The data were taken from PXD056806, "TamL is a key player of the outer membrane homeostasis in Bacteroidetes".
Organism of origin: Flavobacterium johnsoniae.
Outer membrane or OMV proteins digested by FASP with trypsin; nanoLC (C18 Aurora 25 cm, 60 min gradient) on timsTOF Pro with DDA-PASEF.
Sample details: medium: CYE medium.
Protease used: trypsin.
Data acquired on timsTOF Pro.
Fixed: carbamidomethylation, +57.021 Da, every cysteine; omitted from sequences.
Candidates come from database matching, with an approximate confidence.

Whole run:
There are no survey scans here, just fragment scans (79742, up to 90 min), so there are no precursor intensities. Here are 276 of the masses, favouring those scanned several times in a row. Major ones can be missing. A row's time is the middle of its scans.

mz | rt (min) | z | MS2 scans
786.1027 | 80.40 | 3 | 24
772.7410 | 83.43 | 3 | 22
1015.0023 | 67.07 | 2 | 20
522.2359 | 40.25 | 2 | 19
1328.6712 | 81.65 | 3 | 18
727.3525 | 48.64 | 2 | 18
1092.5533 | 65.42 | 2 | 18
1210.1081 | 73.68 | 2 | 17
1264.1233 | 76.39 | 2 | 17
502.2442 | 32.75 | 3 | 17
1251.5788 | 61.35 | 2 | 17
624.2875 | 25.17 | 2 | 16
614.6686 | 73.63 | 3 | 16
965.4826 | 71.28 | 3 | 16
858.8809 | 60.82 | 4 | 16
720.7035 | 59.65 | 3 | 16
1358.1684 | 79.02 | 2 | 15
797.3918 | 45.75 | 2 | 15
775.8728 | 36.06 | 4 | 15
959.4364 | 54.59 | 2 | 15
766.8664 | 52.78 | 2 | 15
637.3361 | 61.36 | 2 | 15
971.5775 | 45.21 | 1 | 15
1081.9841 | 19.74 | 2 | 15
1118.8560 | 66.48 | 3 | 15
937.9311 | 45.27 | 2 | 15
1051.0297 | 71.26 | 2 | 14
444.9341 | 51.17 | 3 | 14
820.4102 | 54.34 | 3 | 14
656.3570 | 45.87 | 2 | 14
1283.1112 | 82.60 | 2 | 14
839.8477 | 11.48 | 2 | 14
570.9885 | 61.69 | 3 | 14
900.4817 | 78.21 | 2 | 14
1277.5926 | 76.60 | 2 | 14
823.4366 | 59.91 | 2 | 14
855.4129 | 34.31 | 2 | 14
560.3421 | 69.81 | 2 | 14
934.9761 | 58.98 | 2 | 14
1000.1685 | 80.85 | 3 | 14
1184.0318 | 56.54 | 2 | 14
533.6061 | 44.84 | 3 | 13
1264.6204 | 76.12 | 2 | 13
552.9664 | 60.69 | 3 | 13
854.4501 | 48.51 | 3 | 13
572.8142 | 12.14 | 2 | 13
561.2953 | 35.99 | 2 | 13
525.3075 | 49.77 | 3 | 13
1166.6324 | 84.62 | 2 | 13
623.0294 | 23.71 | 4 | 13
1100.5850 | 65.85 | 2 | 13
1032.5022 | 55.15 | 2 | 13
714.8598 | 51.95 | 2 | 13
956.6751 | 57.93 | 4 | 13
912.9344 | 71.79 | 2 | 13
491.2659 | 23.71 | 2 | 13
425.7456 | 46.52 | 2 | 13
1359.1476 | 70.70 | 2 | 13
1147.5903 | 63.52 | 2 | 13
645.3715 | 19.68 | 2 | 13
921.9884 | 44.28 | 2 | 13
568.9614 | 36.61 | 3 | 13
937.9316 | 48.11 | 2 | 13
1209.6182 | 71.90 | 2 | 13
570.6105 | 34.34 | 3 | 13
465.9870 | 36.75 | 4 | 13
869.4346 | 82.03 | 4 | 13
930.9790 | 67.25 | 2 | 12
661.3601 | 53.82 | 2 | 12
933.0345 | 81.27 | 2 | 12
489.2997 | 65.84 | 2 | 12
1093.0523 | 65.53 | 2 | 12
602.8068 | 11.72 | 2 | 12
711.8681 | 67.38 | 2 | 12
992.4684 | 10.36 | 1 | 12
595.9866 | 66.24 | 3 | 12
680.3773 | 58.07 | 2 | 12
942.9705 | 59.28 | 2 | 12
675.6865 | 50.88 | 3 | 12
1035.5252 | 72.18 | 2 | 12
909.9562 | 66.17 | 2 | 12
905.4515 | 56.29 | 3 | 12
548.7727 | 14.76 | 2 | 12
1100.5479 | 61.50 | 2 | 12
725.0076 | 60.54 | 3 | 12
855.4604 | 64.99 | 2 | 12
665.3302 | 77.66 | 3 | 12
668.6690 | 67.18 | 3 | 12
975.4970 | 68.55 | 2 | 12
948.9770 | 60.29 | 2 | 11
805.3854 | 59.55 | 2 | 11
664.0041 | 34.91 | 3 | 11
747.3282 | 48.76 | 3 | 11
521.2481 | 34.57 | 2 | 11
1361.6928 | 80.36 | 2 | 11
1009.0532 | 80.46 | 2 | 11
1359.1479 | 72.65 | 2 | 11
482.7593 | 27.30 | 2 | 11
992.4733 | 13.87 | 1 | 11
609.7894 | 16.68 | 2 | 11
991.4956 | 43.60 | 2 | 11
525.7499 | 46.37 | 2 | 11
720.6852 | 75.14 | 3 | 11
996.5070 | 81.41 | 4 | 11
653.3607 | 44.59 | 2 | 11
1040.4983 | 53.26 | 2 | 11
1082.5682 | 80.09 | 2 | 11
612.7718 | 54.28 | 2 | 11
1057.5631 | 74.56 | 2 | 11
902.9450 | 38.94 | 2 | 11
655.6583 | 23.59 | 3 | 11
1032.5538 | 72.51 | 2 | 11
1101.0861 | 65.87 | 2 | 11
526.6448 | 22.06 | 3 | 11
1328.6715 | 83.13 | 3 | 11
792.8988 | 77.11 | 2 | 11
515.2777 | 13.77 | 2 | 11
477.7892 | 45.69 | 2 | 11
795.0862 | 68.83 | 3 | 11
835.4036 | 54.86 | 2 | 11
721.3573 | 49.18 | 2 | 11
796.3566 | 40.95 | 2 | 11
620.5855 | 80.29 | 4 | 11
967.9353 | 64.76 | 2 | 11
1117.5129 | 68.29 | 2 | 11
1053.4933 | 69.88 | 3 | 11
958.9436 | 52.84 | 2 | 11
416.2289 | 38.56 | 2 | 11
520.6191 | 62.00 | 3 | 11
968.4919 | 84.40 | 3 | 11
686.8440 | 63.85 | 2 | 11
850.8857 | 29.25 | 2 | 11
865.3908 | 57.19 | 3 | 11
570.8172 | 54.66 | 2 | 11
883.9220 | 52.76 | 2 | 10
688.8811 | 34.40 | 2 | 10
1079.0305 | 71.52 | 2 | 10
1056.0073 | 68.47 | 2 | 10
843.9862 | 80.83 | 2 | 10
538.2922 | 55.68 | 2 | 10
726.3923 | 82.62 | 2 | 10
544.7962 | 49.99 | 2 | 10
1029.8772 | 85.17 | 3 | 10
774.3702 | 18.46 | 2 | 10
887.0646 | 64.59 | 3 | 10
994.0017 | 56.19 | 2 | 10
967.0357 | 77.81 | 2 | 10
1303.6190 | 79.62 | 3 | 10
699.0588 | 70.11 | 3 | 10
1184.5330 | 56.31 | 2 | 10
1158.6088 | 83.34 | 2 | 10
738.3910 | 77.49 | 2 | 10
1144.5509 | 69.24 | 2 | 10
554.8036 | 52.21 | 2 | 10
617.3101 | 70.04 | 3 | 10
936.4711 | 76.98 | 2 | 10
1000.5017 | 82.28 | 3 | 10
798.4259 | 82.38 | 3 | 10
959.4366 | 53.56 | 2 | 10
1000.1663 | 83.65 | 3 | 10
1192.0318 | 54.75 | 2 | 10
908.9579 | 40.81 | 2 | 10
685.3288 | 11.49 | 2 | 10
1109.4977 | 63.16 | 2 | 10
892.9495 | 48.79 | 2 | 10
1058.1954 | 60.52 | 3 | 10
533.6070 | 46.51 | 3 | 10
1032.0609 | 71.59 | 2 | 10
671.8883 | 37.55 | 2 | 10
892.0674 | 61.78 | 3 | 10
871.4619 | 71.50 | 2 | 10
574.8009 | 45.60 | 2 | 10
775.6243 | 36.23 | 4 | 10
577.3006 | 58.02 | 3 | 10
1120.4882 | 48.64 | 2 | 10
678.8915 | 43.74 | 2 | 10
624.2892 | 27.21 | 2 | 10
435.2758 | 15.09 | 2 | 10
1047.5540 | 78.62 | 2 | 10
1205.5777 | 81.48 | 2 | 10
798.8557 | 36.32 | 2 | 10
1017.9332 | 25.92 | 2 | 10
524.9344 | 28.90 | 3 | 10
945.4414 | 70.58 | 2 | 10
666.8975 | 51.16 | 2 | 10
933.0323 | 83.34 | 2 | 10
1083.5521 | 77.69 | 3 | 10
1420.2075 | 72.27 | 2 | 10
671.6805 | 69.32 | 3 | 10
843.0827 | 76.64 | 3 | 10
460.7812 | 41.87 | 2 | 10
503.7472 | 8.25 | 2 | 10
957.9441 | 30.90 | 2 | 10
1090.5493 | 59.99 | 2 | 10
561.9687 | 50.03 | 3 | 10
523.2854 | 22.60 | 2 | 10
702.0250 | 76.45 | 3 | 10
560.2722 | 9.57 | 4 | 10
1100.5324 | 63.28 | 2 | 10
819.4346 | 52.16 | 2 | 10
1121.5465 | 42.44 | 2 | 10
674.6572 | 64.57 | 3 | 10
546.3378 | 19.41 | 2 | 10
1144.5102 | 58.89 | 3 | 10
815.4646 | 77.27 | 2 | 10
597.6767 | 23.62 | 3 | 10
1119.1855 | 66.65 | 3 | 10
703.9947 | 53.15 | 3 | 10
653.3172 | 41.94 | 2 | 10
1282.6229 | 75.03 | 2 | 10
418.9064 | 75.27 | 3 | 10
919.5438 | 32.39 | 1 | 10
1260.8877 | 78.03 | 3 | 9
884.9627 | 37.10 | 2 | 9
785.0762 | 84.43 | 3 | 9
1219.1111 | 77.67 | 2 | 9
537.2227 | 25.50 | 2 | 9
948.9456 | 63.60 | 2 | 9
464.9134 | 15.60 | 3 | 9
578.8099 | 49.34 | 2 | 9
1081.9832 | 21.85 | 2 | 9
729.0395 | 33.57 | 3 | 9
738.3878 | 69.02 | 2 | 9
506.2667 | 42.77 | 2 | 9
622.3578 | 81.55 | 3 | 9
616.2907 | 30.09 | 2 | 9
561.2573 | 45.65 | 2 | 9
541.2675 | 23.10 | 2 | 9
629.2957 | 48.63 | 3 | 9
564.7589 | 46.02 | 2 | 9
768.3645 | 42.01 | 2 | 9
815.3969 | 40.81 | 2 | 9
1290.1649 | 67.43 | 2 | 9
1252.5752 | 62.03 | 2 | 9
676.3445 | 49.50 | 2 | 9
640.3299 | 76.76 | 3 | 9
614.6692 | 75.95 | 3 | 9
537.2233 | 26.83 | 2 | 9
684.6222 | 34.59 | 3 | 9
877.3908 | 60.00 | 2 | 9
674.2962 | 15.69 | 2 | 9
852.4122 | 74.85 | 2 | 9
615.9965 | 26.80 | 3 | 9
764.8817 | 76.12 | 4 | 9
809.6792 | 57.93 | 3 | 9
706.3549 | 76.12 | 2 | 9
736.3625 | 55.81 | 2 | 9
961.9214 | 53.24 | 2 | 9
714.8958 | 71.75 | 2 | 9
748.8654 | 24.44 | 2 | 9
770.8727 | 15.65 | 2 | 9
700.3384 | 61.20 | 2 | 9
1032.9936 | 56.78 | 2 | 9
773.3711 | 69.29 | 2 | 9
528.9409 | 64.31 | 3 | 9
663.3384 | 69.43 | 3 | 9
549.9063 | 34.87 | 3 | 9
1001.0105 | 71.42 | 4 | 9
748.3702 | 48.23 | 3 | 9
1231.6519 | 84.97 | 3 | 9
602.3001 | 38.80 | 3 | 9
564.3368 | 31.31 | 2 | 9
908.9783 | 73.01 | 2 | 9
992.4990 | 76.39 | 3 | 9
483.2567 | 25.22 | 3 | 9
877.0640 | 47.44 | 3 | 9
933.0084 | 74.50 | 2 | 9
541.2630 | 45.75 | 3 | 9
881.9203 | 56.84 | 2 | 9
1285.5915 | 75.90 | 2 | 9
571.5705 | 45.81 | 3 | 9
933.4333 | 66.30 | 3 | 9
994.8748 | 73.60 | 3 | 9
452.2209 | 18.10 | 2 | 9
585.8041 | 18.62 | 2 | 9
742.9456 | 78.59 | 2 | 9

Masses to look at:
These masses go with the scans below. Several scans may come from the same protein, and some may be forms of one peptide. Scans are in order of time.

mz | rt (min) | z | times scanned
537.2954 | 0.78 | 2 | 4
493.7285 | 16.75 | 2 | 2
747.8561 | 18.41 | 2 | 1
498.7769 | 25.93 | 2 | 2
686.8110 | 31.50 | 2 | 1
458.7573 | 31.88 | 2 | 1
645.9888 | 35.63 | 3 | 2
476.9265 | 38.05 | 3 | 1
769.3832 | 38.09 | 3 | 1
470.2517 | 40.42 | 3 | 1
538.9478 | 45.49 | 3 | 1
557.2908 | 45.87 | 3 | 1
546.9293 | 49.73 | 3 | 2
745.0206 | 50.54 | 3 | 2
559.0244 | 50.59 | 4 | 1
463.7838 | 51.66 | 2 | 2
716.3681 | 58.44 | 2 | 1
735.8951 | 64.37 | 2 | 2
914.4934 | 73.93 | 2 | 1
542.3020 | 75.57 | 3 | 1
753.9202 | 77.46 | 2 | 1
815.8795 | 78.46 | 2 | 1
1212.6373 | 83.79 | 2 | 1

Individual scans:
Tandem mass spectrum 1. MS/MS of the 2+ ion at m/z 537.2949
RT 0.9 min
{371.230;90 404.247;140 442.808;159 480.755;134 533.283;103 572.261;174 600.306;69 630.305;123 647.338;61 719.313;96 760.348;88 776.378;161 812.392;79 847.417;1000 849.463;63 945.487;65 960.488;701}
Possible sequences:
- IIAENEKEK - very strong, 99%
Peak annotations:
m/z 404.25: y3
m/z 533.28: y4
m/z 647.34: y5
m/z 776.38: y6
m/z 847.42: y7
m/z 960.49: y8
m/z 480.76: y8++
m/z 630.31: y5-NH3

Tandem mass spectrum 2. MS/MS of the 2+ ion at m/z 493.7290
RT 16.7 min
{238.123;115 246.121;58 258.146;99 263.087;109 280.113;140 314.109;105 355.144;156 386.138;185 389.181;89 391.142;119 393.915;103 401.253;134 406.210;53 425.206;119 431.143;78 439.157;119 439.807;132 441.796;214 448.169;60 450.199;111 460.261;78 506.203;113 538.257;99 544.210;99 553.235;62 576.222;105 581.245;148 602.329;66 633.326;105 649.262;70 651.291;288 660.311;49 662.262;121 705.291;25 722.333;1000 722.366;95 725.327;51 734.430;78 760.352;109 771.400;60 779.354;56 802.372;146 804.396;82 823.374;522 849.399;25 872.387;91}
Possible sequences:
- YTANMMQK - strong, 90%
Peak annotations:
m/z 406.21: y3
m/z 651.29: y5
m/z 722.33: y6
m/z 823.37: y7
m/z 450.20: b4
m/z 581.25: b5
m/z 258.15: y2-NH3
m/z 389.18: y3-NH3
m/z 448.17: internal ANMM

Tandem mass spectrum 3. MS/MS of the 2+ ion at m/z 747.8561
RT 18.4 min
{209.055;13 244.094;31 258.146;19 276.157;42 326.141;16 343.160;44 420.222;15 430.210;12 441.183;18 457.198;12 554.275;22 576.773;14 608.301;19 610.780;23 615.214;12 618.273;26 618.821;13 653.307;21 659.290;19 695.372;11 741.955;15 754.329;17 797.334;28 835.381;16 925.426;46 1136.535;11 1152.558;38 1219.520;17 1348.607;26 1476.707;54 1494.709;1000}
Possible sequences:
- DQVNIKENYDEK - very strong, 99%
Peak annotations:
m/z 276.16: y2
m/z 797.33: y6
m/z 925.43: y7
m/z 1152.56: y9
m/z 244.09: b2
m/z 343.16: b3
m/z 1348.61: b11
m/z 258.15: y2-H2O
m/z 1494.71: precursor

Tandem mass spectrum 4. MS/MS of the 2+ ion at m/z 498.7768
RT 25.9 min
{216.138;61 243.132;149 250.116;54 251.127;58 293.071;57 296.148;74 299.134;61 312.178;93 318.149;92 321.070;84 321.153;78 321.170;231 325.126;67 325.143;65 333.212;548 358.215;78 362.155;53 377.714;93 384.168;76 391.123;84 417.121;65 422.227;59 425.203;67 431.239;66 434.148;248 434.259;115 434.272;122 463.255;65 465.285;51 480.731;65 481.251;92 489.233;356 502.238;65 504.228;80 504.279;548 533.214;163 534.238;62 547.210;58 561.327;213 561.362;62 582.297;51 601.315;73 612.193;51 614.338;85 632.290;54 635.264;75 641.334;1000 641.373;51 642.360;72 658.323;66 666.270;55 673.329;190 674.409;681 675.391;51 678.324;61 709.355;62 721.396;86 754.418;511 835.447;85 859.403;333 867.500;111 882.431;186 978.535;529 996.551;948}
Possible sequences:
- ELIHESLR - very strong, 99%
Peak annotations:
m/z 504.28: y4
m/z 641.33: y5
m/z 321.17: y5++
m/z 754.42: y6
m/z 377.71: y6++
m/z 867.50: y7
m/z 434.26: y7++
m/z 243.13: b2
m/z 709.36: b6
m/z 358.22: y3-NH3
m/z 996.55: precursor

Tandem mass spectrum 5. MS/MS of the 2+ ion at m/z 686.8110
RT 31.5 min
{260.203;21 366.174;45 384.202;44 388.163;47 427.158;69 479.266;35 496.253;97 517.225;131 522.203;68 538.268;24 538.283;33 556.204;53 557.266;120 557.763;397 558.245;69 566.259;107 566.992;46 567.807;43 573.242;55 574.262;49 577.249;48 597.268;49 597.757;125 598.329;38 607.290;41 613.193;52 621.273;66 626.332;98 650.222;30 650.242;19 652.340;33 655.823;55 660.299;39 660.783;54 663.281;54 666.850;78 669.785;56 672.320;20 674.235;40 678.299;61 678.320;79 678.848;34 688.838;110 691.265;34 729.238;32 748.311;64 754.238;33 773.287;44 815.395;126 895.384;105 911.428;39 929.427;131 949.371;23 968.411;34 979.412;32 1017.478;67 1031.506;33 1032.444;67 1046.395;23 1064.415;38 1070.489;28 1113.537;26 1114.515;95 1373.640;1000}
Possible sequences:
- GSNPSNYNDYIK via the M+1 peak - strong, 85%
- none of these - very weak, 15%
Peak annotations:
m/z 538.28: y4
m/z 652.34: y5
m/z 815.40: y6
m/z 929.43: y7
m/z 1113.54: y9
m/z 557.27: y9++
m/z 949.37: b9
m/z 911.43: y7-H2O
m/z 557.76: y9++ isotope

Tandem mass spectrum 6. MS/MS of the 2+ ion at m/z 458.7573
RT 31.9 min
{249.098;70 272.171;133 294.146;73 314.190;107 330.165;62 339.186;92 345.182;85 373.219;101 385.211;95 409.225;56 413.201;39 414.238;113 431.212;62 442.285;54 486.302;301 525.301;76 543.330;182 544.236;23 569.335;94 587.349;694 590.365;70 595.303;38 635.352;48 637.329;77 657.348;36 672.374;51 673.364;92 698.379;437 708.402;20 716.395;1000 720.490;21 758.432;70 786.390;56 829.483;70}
Possible sequences:
- SLETLTPR - very strong, 99%
Peak annotations:
m/z 272.17: y2
m/z 373.22: y3
m/z 486.30: y4
m/z 587.35: y5
m/z 716.40: y6
m/z 829.48: y7
m/z 330.17: b3
m/z 431.21: b4
m/z 569.34: y5-H2O
m/z 698.38: y6-H2O
m/z 413.20: b4-H2O

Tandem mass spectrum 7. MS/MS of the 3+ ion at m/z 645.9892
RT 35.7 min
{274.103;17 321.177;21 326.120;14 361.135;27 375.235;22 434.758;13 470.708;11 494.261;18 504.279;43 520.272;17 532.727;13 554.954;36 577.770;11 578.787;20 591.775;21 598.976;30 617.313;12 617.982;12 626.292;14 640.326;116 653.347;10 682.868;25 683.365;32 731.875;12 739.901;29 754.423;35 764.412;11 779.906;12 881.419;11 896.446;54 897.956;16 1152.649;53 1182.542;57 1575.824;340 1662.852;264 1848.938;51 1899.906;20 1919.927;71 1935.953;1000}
Compared with scan 4, the neutral mass is about 939.41 Da heavier. Recurring here: that scan's y4, y5++ and y6. Shifted by that mass: that scan's b2 to 1182.54 (b11 here).
Possible sequences:
- SGESPNPDRELIHESLR - very strong, 99%
Peak annotations:
m/z 375.24: y3
m/z 504.28: y4
m/z 321.18: y5++
m/z 754.42: y6
m/z 1152.65: y9
m/z 682.87: y11++
m/z 739.90: y12++
m/z 1575.82: y13
m/z 1662.85: y14
m/z 554.95: y14+++
m/z 896.45: y15++
m/z 1848.94: y16
m/z 274.10: b3
m/z 361.14: b4
m/z 470.71: b9++
m/z 1182.54: b11
m/z 591.78: b11++
m/z 881.42: b16++
m/z 779.91: y13-NH3++
m/z 1935.95: precursor
m/z 683.37: y11++ isotope

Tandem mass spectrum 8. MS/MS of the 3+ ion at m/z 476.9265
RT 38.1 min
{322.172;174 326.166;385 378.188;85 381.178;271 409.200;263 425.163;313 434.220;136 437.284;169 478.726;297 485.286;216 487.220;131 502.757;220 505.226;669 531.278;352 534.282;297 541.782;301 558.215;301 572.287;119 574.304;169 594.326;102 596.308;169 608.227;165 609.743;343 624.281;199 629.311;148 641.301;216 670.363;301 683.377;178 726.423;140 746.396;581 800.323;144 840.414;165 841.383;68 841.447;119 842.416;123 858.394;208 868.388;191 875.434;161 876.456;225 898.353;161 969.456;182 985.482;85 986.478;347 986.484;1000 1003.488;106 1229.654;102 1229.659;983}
Possible sequences:
- AQILQEIKDNEK - strong, 90%
Peak annotations:
m/z 505.23: y4
m/z 746.40: y6
m/z 875.43: y7
m/z 1003.49: y8
m/z 1229.66: y10
m/z 683.38: b6
m/z 487.22: y4-H2O
m/z 858.39: y7-NH3
m/z 985.48: y8-H2O
m/z 986.48: y8-NH3
m/z 670.36: y11-H2O++

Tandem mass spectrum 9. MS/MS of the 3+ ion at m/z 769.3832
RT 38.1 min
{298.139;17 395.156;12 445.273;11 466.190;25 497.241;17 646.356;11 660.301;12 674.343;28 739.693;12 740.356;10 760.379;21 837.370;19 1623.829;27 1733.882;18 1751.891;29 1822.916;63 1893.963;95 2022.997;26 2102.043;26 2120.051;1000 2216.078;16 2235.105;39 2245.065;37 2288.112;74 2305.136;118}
Possible sequences: none found
A peptide near this m/z would explain some peaks: ANPEAAQYISDKEKDAELNAK/3 at m/z 769.05, with y7 760.38, y14 1623.83, y15 1751.89, y16 1822.92, y17 1893.96, y18 2023.00, y19 2120.05

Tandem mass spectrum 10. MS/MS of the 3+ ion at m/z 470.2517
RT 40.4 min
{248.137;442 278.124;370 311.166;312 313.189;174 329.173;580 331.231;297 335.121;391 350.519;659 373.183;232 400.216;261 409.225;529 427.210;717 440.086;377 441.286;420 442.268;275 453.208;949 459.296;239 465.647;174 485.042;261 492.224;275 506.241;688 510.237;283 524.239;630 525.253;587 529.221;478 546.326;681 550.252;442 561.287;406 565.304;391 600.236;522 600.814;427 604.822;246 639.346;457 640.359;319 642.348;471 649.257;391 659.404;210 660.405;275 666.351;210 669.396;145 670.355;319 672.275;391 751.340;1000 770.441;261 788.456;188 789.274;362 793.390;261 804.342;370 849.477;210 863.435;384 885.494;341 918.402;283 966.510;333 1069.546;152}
Possible sequences:
- ASLHDPEISQLAK - very strong, 99%
Peak annotations:
m/z 331.23: y3
m/z 459.30: y4
m/z 546.33: y5
m/z 659.40: y6
m/z 788.46: y7
m/z 885.49: y8
m/z 409.23: b4
m/z 524.24: b5
m/z 863.44: b8
m/z 441.29: y4-H2O
m/z 442.27: y4-NH3
m/z 770.44: y7-H2O
m/z 506.24: b5-H2O
m/z 313.19: internal QLA
m/z 453.21: internal SLHD

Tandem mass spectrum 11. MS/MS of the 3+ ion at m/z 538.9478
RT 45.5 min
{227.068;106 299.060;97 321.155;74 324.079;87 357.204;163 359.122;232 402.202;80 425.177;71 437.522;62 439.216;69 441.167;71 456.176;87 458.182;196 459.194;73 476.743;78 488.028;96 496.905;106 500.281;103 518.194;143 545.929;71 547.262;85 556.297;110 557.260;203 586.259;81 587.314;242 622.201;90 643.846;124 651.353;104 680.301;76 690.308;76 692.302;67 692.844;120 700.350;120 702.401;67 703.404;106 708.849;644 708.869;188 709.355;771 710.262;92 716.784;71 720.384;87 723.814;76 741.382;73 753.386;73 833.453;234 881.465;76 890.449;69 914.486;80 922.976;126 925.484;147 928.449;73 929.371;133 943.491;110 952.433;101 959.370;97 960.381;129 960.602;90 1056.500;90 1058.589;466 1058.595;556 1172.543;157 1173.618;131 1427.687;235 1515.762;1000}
Possible sequences:
- VVDQDPKMDELVVK - strong, 90%
Peak annotations:
m/z 702.40: y6
m/z 833.45: y7
m/z 1058.59: y9
m/z 1173.62: y10
m/z 587.31: y10++
m/z 651.35: y11++
m/z 708.85: y12++
m/z 1515.76: y13
m/z 557.26: b5
m/z 700.35: y12-NH3++
m/z 359.12: internal DQD
m/z 709.36: y12++ isotope

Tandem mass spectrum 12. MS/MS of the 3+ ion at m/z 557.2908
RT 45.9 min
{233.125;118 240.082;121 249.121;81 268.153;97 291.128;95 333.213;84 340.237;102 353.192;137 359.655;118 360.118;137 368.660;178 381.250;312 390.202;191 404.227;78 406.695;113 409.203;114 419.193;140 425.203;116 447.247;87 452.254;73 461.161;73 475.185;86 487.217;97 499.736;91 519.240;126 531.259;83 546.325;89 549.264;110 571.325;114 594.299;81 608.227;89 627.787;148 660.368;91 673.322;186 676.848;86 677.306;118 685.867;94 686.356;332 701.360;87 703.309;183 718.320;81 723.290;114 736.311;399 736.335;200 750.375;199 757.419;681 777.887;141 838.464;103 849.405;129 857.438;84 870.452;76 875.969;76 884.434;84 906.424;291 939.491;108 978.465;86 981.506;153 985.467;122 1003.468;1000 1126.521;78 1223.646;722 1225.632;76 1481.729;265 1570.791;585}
Possible sequences:
- VAEFLESHPNVNSVK - very strong, 99%
Peak annotations:
m/z 333.21: y3
m/z 447.25: y4
m/z 546.33: y5
m/z 660.37: y6
m/z 757.42: y7
m/z 981.51: y9
m/z 1223.65: y11
m/z 685.87: y12++
m/z 750.38: y13++
m/z 1570.79: y14
m/z 676.85: y12-H2O++
m/z 1481.73: y13-H2O
m/z 390.20: internal EFL

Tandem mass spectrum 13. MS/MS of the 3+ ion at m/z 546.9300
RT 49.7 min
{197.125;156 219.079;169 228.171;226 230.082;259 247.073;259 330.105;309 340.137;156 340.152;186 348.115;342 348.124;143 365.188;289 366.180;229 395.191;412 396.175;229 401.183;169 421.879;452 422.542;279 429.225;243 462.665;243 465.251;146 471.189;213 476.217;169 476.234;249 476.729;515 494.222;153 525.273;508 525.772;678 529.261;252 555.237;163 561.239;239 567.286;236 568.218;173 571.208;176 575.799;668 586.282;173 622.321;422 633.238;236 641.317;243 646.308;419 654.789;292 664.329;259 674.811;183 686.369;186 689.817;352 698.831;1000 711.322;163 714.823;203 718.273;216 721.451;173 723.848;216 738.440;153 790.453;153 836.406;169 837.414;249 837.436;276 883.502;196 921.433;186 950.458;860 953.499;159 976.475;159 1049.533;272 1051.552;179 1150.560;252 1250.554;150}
Possible sequences:
- ELDMTVNDVKESMK - very strong, 99%
Peak annotations:
m/z 365.19: y3
m/z 494.22: y4
m/z 622.32: y5
m/z 836.41: y7
m/z 950.46: y8
m/z 1049.53: y9
m/z 525.27: y9++
m/z 1150.56: y10
m/z 575.80: y10++
m/z 641.32: y11++
m/z 698.83: y12++
m/z 476.22: y4-H2O
m/z 567.29: y10-NH3++
m/z 689.82: y12-H2O++
m/z 340.15: b3-H2O
m/z 471.19: b4-H2O
m/z 348.12: internal DMT

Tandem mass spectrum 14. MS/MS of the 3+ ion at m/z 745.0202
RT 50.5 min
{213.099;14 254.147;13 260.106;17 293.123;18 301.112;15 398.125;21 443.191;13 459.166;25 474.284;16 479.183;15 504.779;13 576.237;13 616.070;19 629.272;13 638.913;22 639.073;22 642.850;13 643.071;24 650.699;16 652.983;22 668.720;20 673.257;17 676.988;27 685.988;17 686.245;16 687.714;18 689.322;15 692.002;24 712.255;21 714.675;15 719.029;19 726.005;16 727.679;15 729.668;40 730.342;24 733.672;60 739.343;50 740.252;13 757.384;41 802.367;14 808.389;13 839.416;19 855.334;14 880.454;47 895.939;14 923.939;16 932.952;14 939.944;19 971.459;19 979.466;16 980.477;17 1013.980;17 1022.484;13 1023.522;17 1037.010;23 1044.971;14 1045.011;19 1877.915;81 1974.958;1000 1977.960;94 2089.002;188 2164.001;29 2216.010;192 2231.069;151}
Possible sequences:
- GSNPSNYNDYIKDYEGLRK - strong, 90%
Peak annotations:
m/z 880.45: y7
m/z 504.78: y8++
m/z 642.85: y10++
m/z 757.38: y12++
m/z 895.94: y14++
m/z 1877.92: y15
m/z 1974.96: y16
m/z 2089.00: y17
m/z 1045.01: y17++
m/z 443.19: b5
m/z 979.47: y16-NH3++
m/z 739.34: precursor-NH3+++

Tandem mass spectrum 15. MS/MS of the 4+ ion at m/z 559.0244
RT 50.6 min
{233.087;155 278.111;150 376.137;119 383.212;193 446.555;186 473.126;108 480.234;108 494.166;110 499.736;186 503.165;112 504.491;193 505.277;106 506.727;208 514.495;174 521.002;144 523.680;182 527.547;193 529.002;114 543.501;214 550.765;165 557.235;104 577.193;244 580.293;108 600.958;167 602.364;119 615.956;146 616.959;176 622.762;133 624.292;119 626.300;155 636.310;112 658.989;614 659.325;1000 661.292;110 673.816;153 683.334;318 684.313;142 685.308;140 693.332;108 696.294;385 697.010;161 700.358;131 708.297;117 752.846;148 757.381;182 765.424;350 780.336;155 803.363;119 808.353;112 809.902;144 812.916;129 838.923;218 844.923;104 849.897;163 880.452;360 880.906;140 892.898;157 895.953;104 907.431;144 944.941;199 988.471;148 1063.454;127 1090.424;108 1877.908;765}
The same neutral mass as scan 14, at another charge and at about the same time. The peaks in common include scan 14's y7, y12++, y14++ and y15.
Possible sequences:
- GSNPSNYNDYIKDYEGLRK - strong, 90%
Peak annotations:
m/z 602.36: y5
m/z 765.42: y6
m/z 383.21: y6++
m/z 880.45: y7
m/z 700.36: y11++
m/z 757.38: y12++
m/z 838.92: y13++
m/z 895.95: y14++
m/z 1877.91: y15
m/z 658.99: y16+++
m/z 697.01: y17+++
m/z 557.24: b6
m/z 659.33: y16+++ isotope

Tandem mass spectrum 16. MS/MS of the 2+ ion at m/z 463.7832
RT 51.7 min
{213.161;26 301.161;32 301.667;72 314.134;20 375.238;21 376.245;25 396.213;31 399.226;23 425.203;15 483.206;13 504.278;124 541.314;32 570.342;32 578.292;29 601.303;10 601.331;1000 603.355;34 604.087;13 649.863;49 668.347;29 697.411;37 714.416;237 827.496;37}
Possible sequences:
- VIIPESLR - strong, 90%
Peak annotations:
m/z 375.24: y3
m/z 504.28: y4
m/z 601.33: y5
m/z 714.42: y6
m/z 827.50: y7
m/z 213.16: b2
m/z 314.13: internal PES

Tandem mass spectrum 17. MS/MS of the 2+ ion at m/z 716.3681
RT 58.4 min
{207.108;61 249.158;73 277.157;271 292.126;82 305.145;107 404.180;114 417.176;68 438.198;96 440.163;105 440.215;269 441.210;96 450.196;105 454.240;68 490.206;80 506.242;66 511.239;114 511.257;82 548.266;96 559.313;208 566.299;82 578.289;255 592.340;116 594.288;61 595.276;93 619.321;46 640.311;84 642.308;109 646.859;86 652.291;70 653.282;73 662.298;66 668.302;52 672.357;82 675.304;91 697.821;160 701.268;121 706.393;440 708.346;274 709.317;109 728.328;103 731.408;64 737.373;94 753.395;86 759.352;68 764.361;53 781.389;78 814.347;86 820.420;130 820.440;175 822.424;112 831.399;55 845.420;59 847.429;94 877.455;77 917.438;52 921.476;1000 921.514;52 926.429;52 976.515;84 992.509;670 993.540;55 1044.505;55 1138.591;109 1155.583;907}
Possible sequences:
- YLYATNFAINNK - very strong, 99%
Peak annotations:
m/z 559.31: y5
m/z 706.39: y6
m/z 820.44: y7
m/z 921.48: y8
m/z 992.51: y9
m/z 1155.58: y10
m/z 578.29: y10++
m/z 277.16: b2
m/z 440.22: b3
m/z 511.26: b4
m/z 594.29: b5-H2O
m/z 708.35: b6-H2O
m/z 709.32: b6-NH3
m/z 926.43: b8-H2O
m/z 249.16: a2
m/z 450.20: internal YATN

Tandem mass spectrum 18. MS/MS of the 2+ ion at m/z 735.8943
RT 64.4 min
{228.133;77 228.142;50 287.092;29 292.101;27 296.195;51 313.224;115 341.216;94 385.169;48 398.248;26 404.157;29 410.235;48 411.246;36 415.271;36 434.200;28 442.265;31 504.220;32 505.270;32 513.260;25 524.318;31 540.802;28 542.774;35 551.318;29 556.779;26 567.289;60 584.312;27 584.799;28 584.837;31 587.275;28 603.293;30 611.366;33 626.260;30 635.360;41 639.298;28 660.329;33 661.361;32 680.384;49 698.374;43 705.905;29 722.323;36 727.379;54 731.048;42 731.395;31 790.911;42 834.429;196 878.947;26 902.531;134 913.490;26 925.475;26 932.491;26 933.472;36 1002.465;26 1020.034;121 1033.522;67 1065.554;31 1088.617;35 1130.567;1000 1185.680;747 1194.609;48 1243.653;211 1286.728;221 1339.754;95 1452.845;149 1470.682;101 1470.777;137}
Possible sequences:
- LNLPTGESLIGNDK - weak, 60%
- none of these - weak, 40%
Peak annotations:
m/z 1033.52: y10
m/z 1130.57: y11
m/z 1243.65: y12
m/z 228.13: b2
m/z 341.22: b3
m/z 556.78: y11-H2O++
m/z 313.22: a3
m/z 727.38: precursor-NH3++
m/z 1470.78: precursor
m/z 385.17: internal PTGE

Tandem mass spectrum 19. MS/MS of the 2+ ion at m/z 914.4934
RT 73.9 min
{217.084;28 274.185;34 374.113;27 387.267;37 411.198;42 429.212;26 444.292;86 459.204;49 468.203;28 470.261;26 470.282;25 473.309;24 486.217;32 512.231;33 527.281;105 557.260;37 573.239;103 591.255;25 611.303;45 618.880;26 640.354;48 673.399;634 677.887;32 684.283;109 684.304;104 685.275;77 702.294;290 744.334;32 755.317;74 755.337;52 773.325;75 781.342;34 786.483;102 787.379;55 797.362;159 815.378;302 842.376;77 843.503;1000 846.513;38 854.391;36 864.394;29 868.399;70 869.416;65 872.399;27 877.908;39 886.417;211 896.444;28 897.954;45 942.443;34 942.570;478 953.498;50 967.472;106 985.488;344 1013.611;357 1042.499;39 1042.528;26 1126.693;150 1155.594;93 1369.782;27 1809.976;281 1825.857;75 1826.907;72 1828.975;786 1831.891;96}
Possible sequences:
- LSEEDQLAVGITQGLVR - very strong, 99%
Peak annotations:
m/z 274.19: y2
m/z 387.27: y3
m/z 444.29: y4
m/z 673.40: y6
m/z 786.48: y7
m/z 843.50: y8
m/z 942.57: y9
m/z 1013.61: y10
m/z 1126.69: y11
m/z 1369.78: y13
m/z 459.20: b4
m/z 702.29: b6
m/z 815.38: b7
m/z 886.42: b8
m/z 985.49: b9
m/z 1042.50: b10
m/z 1155.59: b11
m/z 618.88: y12-H2O++
m/z 684.28: b6-H2O
m/z 685.28: b6-NH3
m/z 797.36: b7-H2O
m/z 868.40: b8-H2O
m/z 967.47: b9-H2O
m/z 787.38: a7
m/z 217.08: internal SE
m/z 486.22: internal EDQL

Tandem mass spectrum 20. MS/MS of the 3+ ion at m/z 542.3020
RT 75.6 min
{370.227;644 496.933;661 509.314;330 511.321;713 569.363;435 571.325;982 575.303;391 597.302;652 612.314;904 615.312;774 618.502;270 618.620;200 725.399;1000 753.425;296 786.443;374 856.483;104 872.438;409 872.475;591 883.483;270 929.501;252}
Possible sequences:
- IQNLVNAFLENPPR - weak, 60%
- none of these - weak, 40%
Peak annotations:
m/z 612.31: y5
m/z 725.40: y6
m/z 872.48: y7
m/z 753.43: b7
m/z 883.48: b8-NH3

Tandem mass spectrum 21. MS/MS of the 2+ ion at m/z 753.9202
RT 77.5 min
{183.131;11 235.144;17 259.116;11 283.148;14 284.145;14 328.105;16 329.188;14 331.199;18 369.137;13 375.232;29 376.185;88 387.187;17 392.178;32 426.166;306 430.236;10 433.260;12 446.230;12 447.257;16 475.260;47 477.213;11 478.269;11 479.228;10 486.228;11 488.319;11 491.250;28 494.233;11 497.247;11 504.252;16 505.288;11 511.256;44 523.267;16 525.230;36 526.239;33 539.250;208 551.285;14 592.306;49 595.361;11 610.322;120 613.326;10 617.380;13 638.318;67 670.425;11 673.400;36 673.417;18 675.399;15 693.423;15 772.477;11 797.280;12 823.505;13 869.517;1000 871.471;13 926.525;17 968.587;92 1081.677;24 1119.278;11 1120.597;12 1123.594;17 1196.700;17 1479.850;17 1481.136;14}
Possible sequences:
- YFDLVPVGQLVTR - very strong, 99%
Peak annotations:
m/z 375.23: y3
m/z 488.32: y4
m/z 673.40: y6
m/z 869.52: y8
m/z 968.59: y9
m/z 1081.68: y10
m/z 1196.70: y11
m/z 426.17: b3
m/z 539.25: b4
m/z 638.32: b5
m/z 511.26: a4
m/z 610.32: a5
m/z 376.19: internal FDL

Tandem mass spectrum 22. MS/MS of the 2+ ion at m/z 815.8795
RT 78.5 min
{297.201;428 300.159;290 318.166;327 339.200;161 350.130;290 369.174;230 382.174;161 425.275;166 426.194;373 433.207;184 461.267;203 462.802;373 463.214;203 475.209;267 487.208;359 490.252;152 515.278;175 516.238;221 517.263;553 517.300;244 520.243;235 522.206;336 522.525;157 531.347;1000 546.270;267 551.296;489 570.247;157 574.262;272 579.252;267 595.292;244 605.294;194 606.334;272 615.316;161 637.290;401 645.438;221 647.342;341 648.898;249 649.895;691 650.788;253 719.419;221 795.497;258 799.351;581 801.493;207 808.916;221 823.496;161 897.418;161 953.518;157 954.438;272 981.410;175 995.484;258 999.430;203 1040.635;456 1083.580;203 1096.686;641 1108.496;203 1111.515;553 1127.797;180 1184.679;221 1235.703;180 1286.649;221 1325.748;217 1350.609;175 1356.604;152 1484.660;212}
Possible sequences:
- GAYDLLQAYGDWMK - strong, 90%
Peak annotations:
m/z 579.25: y4
m/z 799.35: y6
m/z 1111.52: y9
m/z 520.24: b5
m/z 995.48: b9
m/z 1484.66: b13
m/z 981.41: y8-NH3
m/z 615.32: b6-H2O

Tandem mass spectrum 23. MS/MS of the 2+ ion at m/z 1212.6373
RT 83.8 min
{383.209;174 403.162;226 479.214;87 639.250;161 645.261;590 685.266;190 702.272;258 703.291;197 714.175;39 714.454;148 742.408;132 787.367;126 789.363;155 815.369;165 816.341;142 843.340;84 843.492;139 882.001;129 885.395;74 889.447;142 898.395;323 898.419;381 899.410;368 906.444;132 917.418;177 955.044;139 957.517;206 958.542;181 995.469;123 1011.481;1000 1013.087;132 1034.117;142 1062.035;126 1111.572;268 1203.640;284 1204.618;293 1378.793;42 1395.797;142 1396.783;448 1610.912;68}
Possible sequences:
- (pyro)-QYQNQGLTLPDLINEGNLGLIK - strong, 90%
Peak annotations:
m/z 714.45: y7
m/z 843.49: y8
m/z 1395.80: y13
m/z 403.16: b3
m/z 645.26: b5
m/z 702.27: b6
m/z 815.37: b7
m/z 882.00: y17-NH3++
m/z 685.27: b6-NH3
m/z 898.40: b8-H2O
m/z 1011.48: b9-H2O
m/z 1203.64: precursor-H2O++

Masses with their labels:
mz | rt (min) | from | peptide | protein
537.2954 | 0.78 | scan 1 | IIAENEKEK | Septal ring factor EnvC, activator of murein hydrolases AmiA and AmiB (A0A1M5HIX9)
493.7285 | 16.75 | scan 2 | YTANMMQK | DUF4199 domain-containing protein (A0A1M5KIG0)
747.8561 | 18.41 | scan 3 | DQVNIKENYDEK | alpha-L-fucosidase (A5FIA5)
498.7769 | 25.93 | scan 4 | ELIHESLR | rpoD
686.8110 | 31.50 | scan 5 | GSNPSNYNDYIK via the M+1 peak | alpha-L-fucosidase (A5FIA5)
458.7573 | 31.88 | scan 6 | SLETLTPR | rpoD
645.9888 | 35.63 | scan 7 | SGESPNPDRELIHESLR | rpoD
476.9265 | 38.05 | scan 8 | AQILQEIKDNEK | Septal ring factor EnvC, activator of murein hydrolases AmiA and AmiB (A0A1M5HIX9)
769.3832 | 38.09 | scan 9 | unassigned | -
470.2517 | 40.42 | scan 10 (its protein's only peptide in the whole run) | ASLHDPEISQLAK | DUF305 domain-containing protein (A5FFC3) (rests on one peptide)
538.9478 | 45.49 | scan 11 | VVDQDPKMDELVVK | alpha-L-fucosidase (A5FIA5)
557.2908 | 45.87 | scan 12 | VAEFLESHPNVNSVK | metZ
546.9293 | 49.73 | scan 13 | ELDMTVNDVKESMK | rpoD
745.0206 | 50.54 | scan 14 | GSNPSNYNDYIKDYEGLRK | alpha-L-fucosidase (A5FIA5)
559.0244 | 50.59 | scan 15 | GSNPSNYNDYIKDYEGLRK | alpha-L-fucosidase (A5FIA5)
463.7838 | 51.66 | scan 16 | VIIPESLR | alpha-L-fucosidase (A5FIA5)
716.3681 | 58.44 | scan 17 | YLYATNFAINNK | DUF4369 domain-containing protein (A0A1M5KXE3)
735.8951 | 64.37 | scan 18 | LNLPTGESLIGNDK (uncertain) | Peptidase subfamily M23B-like protein (A5FM09), if the peptide is right
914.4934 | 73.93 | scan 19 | LSEEDQLAVGITQGLVR | metZ
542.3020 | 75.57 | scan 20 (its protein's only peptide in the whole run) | IQNLVNAFLENPPR (uncertain) | Putative DNA-binding domain-containing protein (A0A1M5S2S0), if the peptide is right (rests on one peptide)
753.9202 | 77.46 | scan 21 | YFDLVPVGQLVTR | ABC-type multidrug transport system, ATPase and permease component (A0A1M5IPG6)
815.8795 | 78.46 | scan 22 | GAYDLLQAYGDWMK | alpha-L-fucosidase (A5FIA5)
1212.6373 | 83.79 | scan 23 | (pyro)-QYQNQGLTLPDLINEGNLGLIK | rpoD

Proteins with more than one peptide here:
- Scans 1 and 8: 2 peptides of Septal ring factor EnvC, activator of murein hydrolases AmiA and AmiB (SAMN05444388_101879, A0A1M5HIX9). These scans cover residues 32-43 and 182-190 of its 417 residues.
- Scans 3, 5, 11, 14, 15, 16 and 22: 6 peptides of alpha-L-fucosidase (Fjoh_2040, A5FIA5). These scans cover residues 80-98, 246-257, 272-285, 376-389 and 469-476 of its 494 residues.
- Scans 4, 6, 7, 13 and 23: 5 peptides of RNA polymerase primary sigma factor (rpoD, Q5ICN4). These scans cover residues 68-89, 161-174, 200-216 and 222-229 of its 287 residues.
- Scans 12 and 19: 2 peptides of O-succinylhomoserine sulfhydrylase (metZ, A5FJU8). These scans cover residues 271-285 and 354-370 of its 390 residues.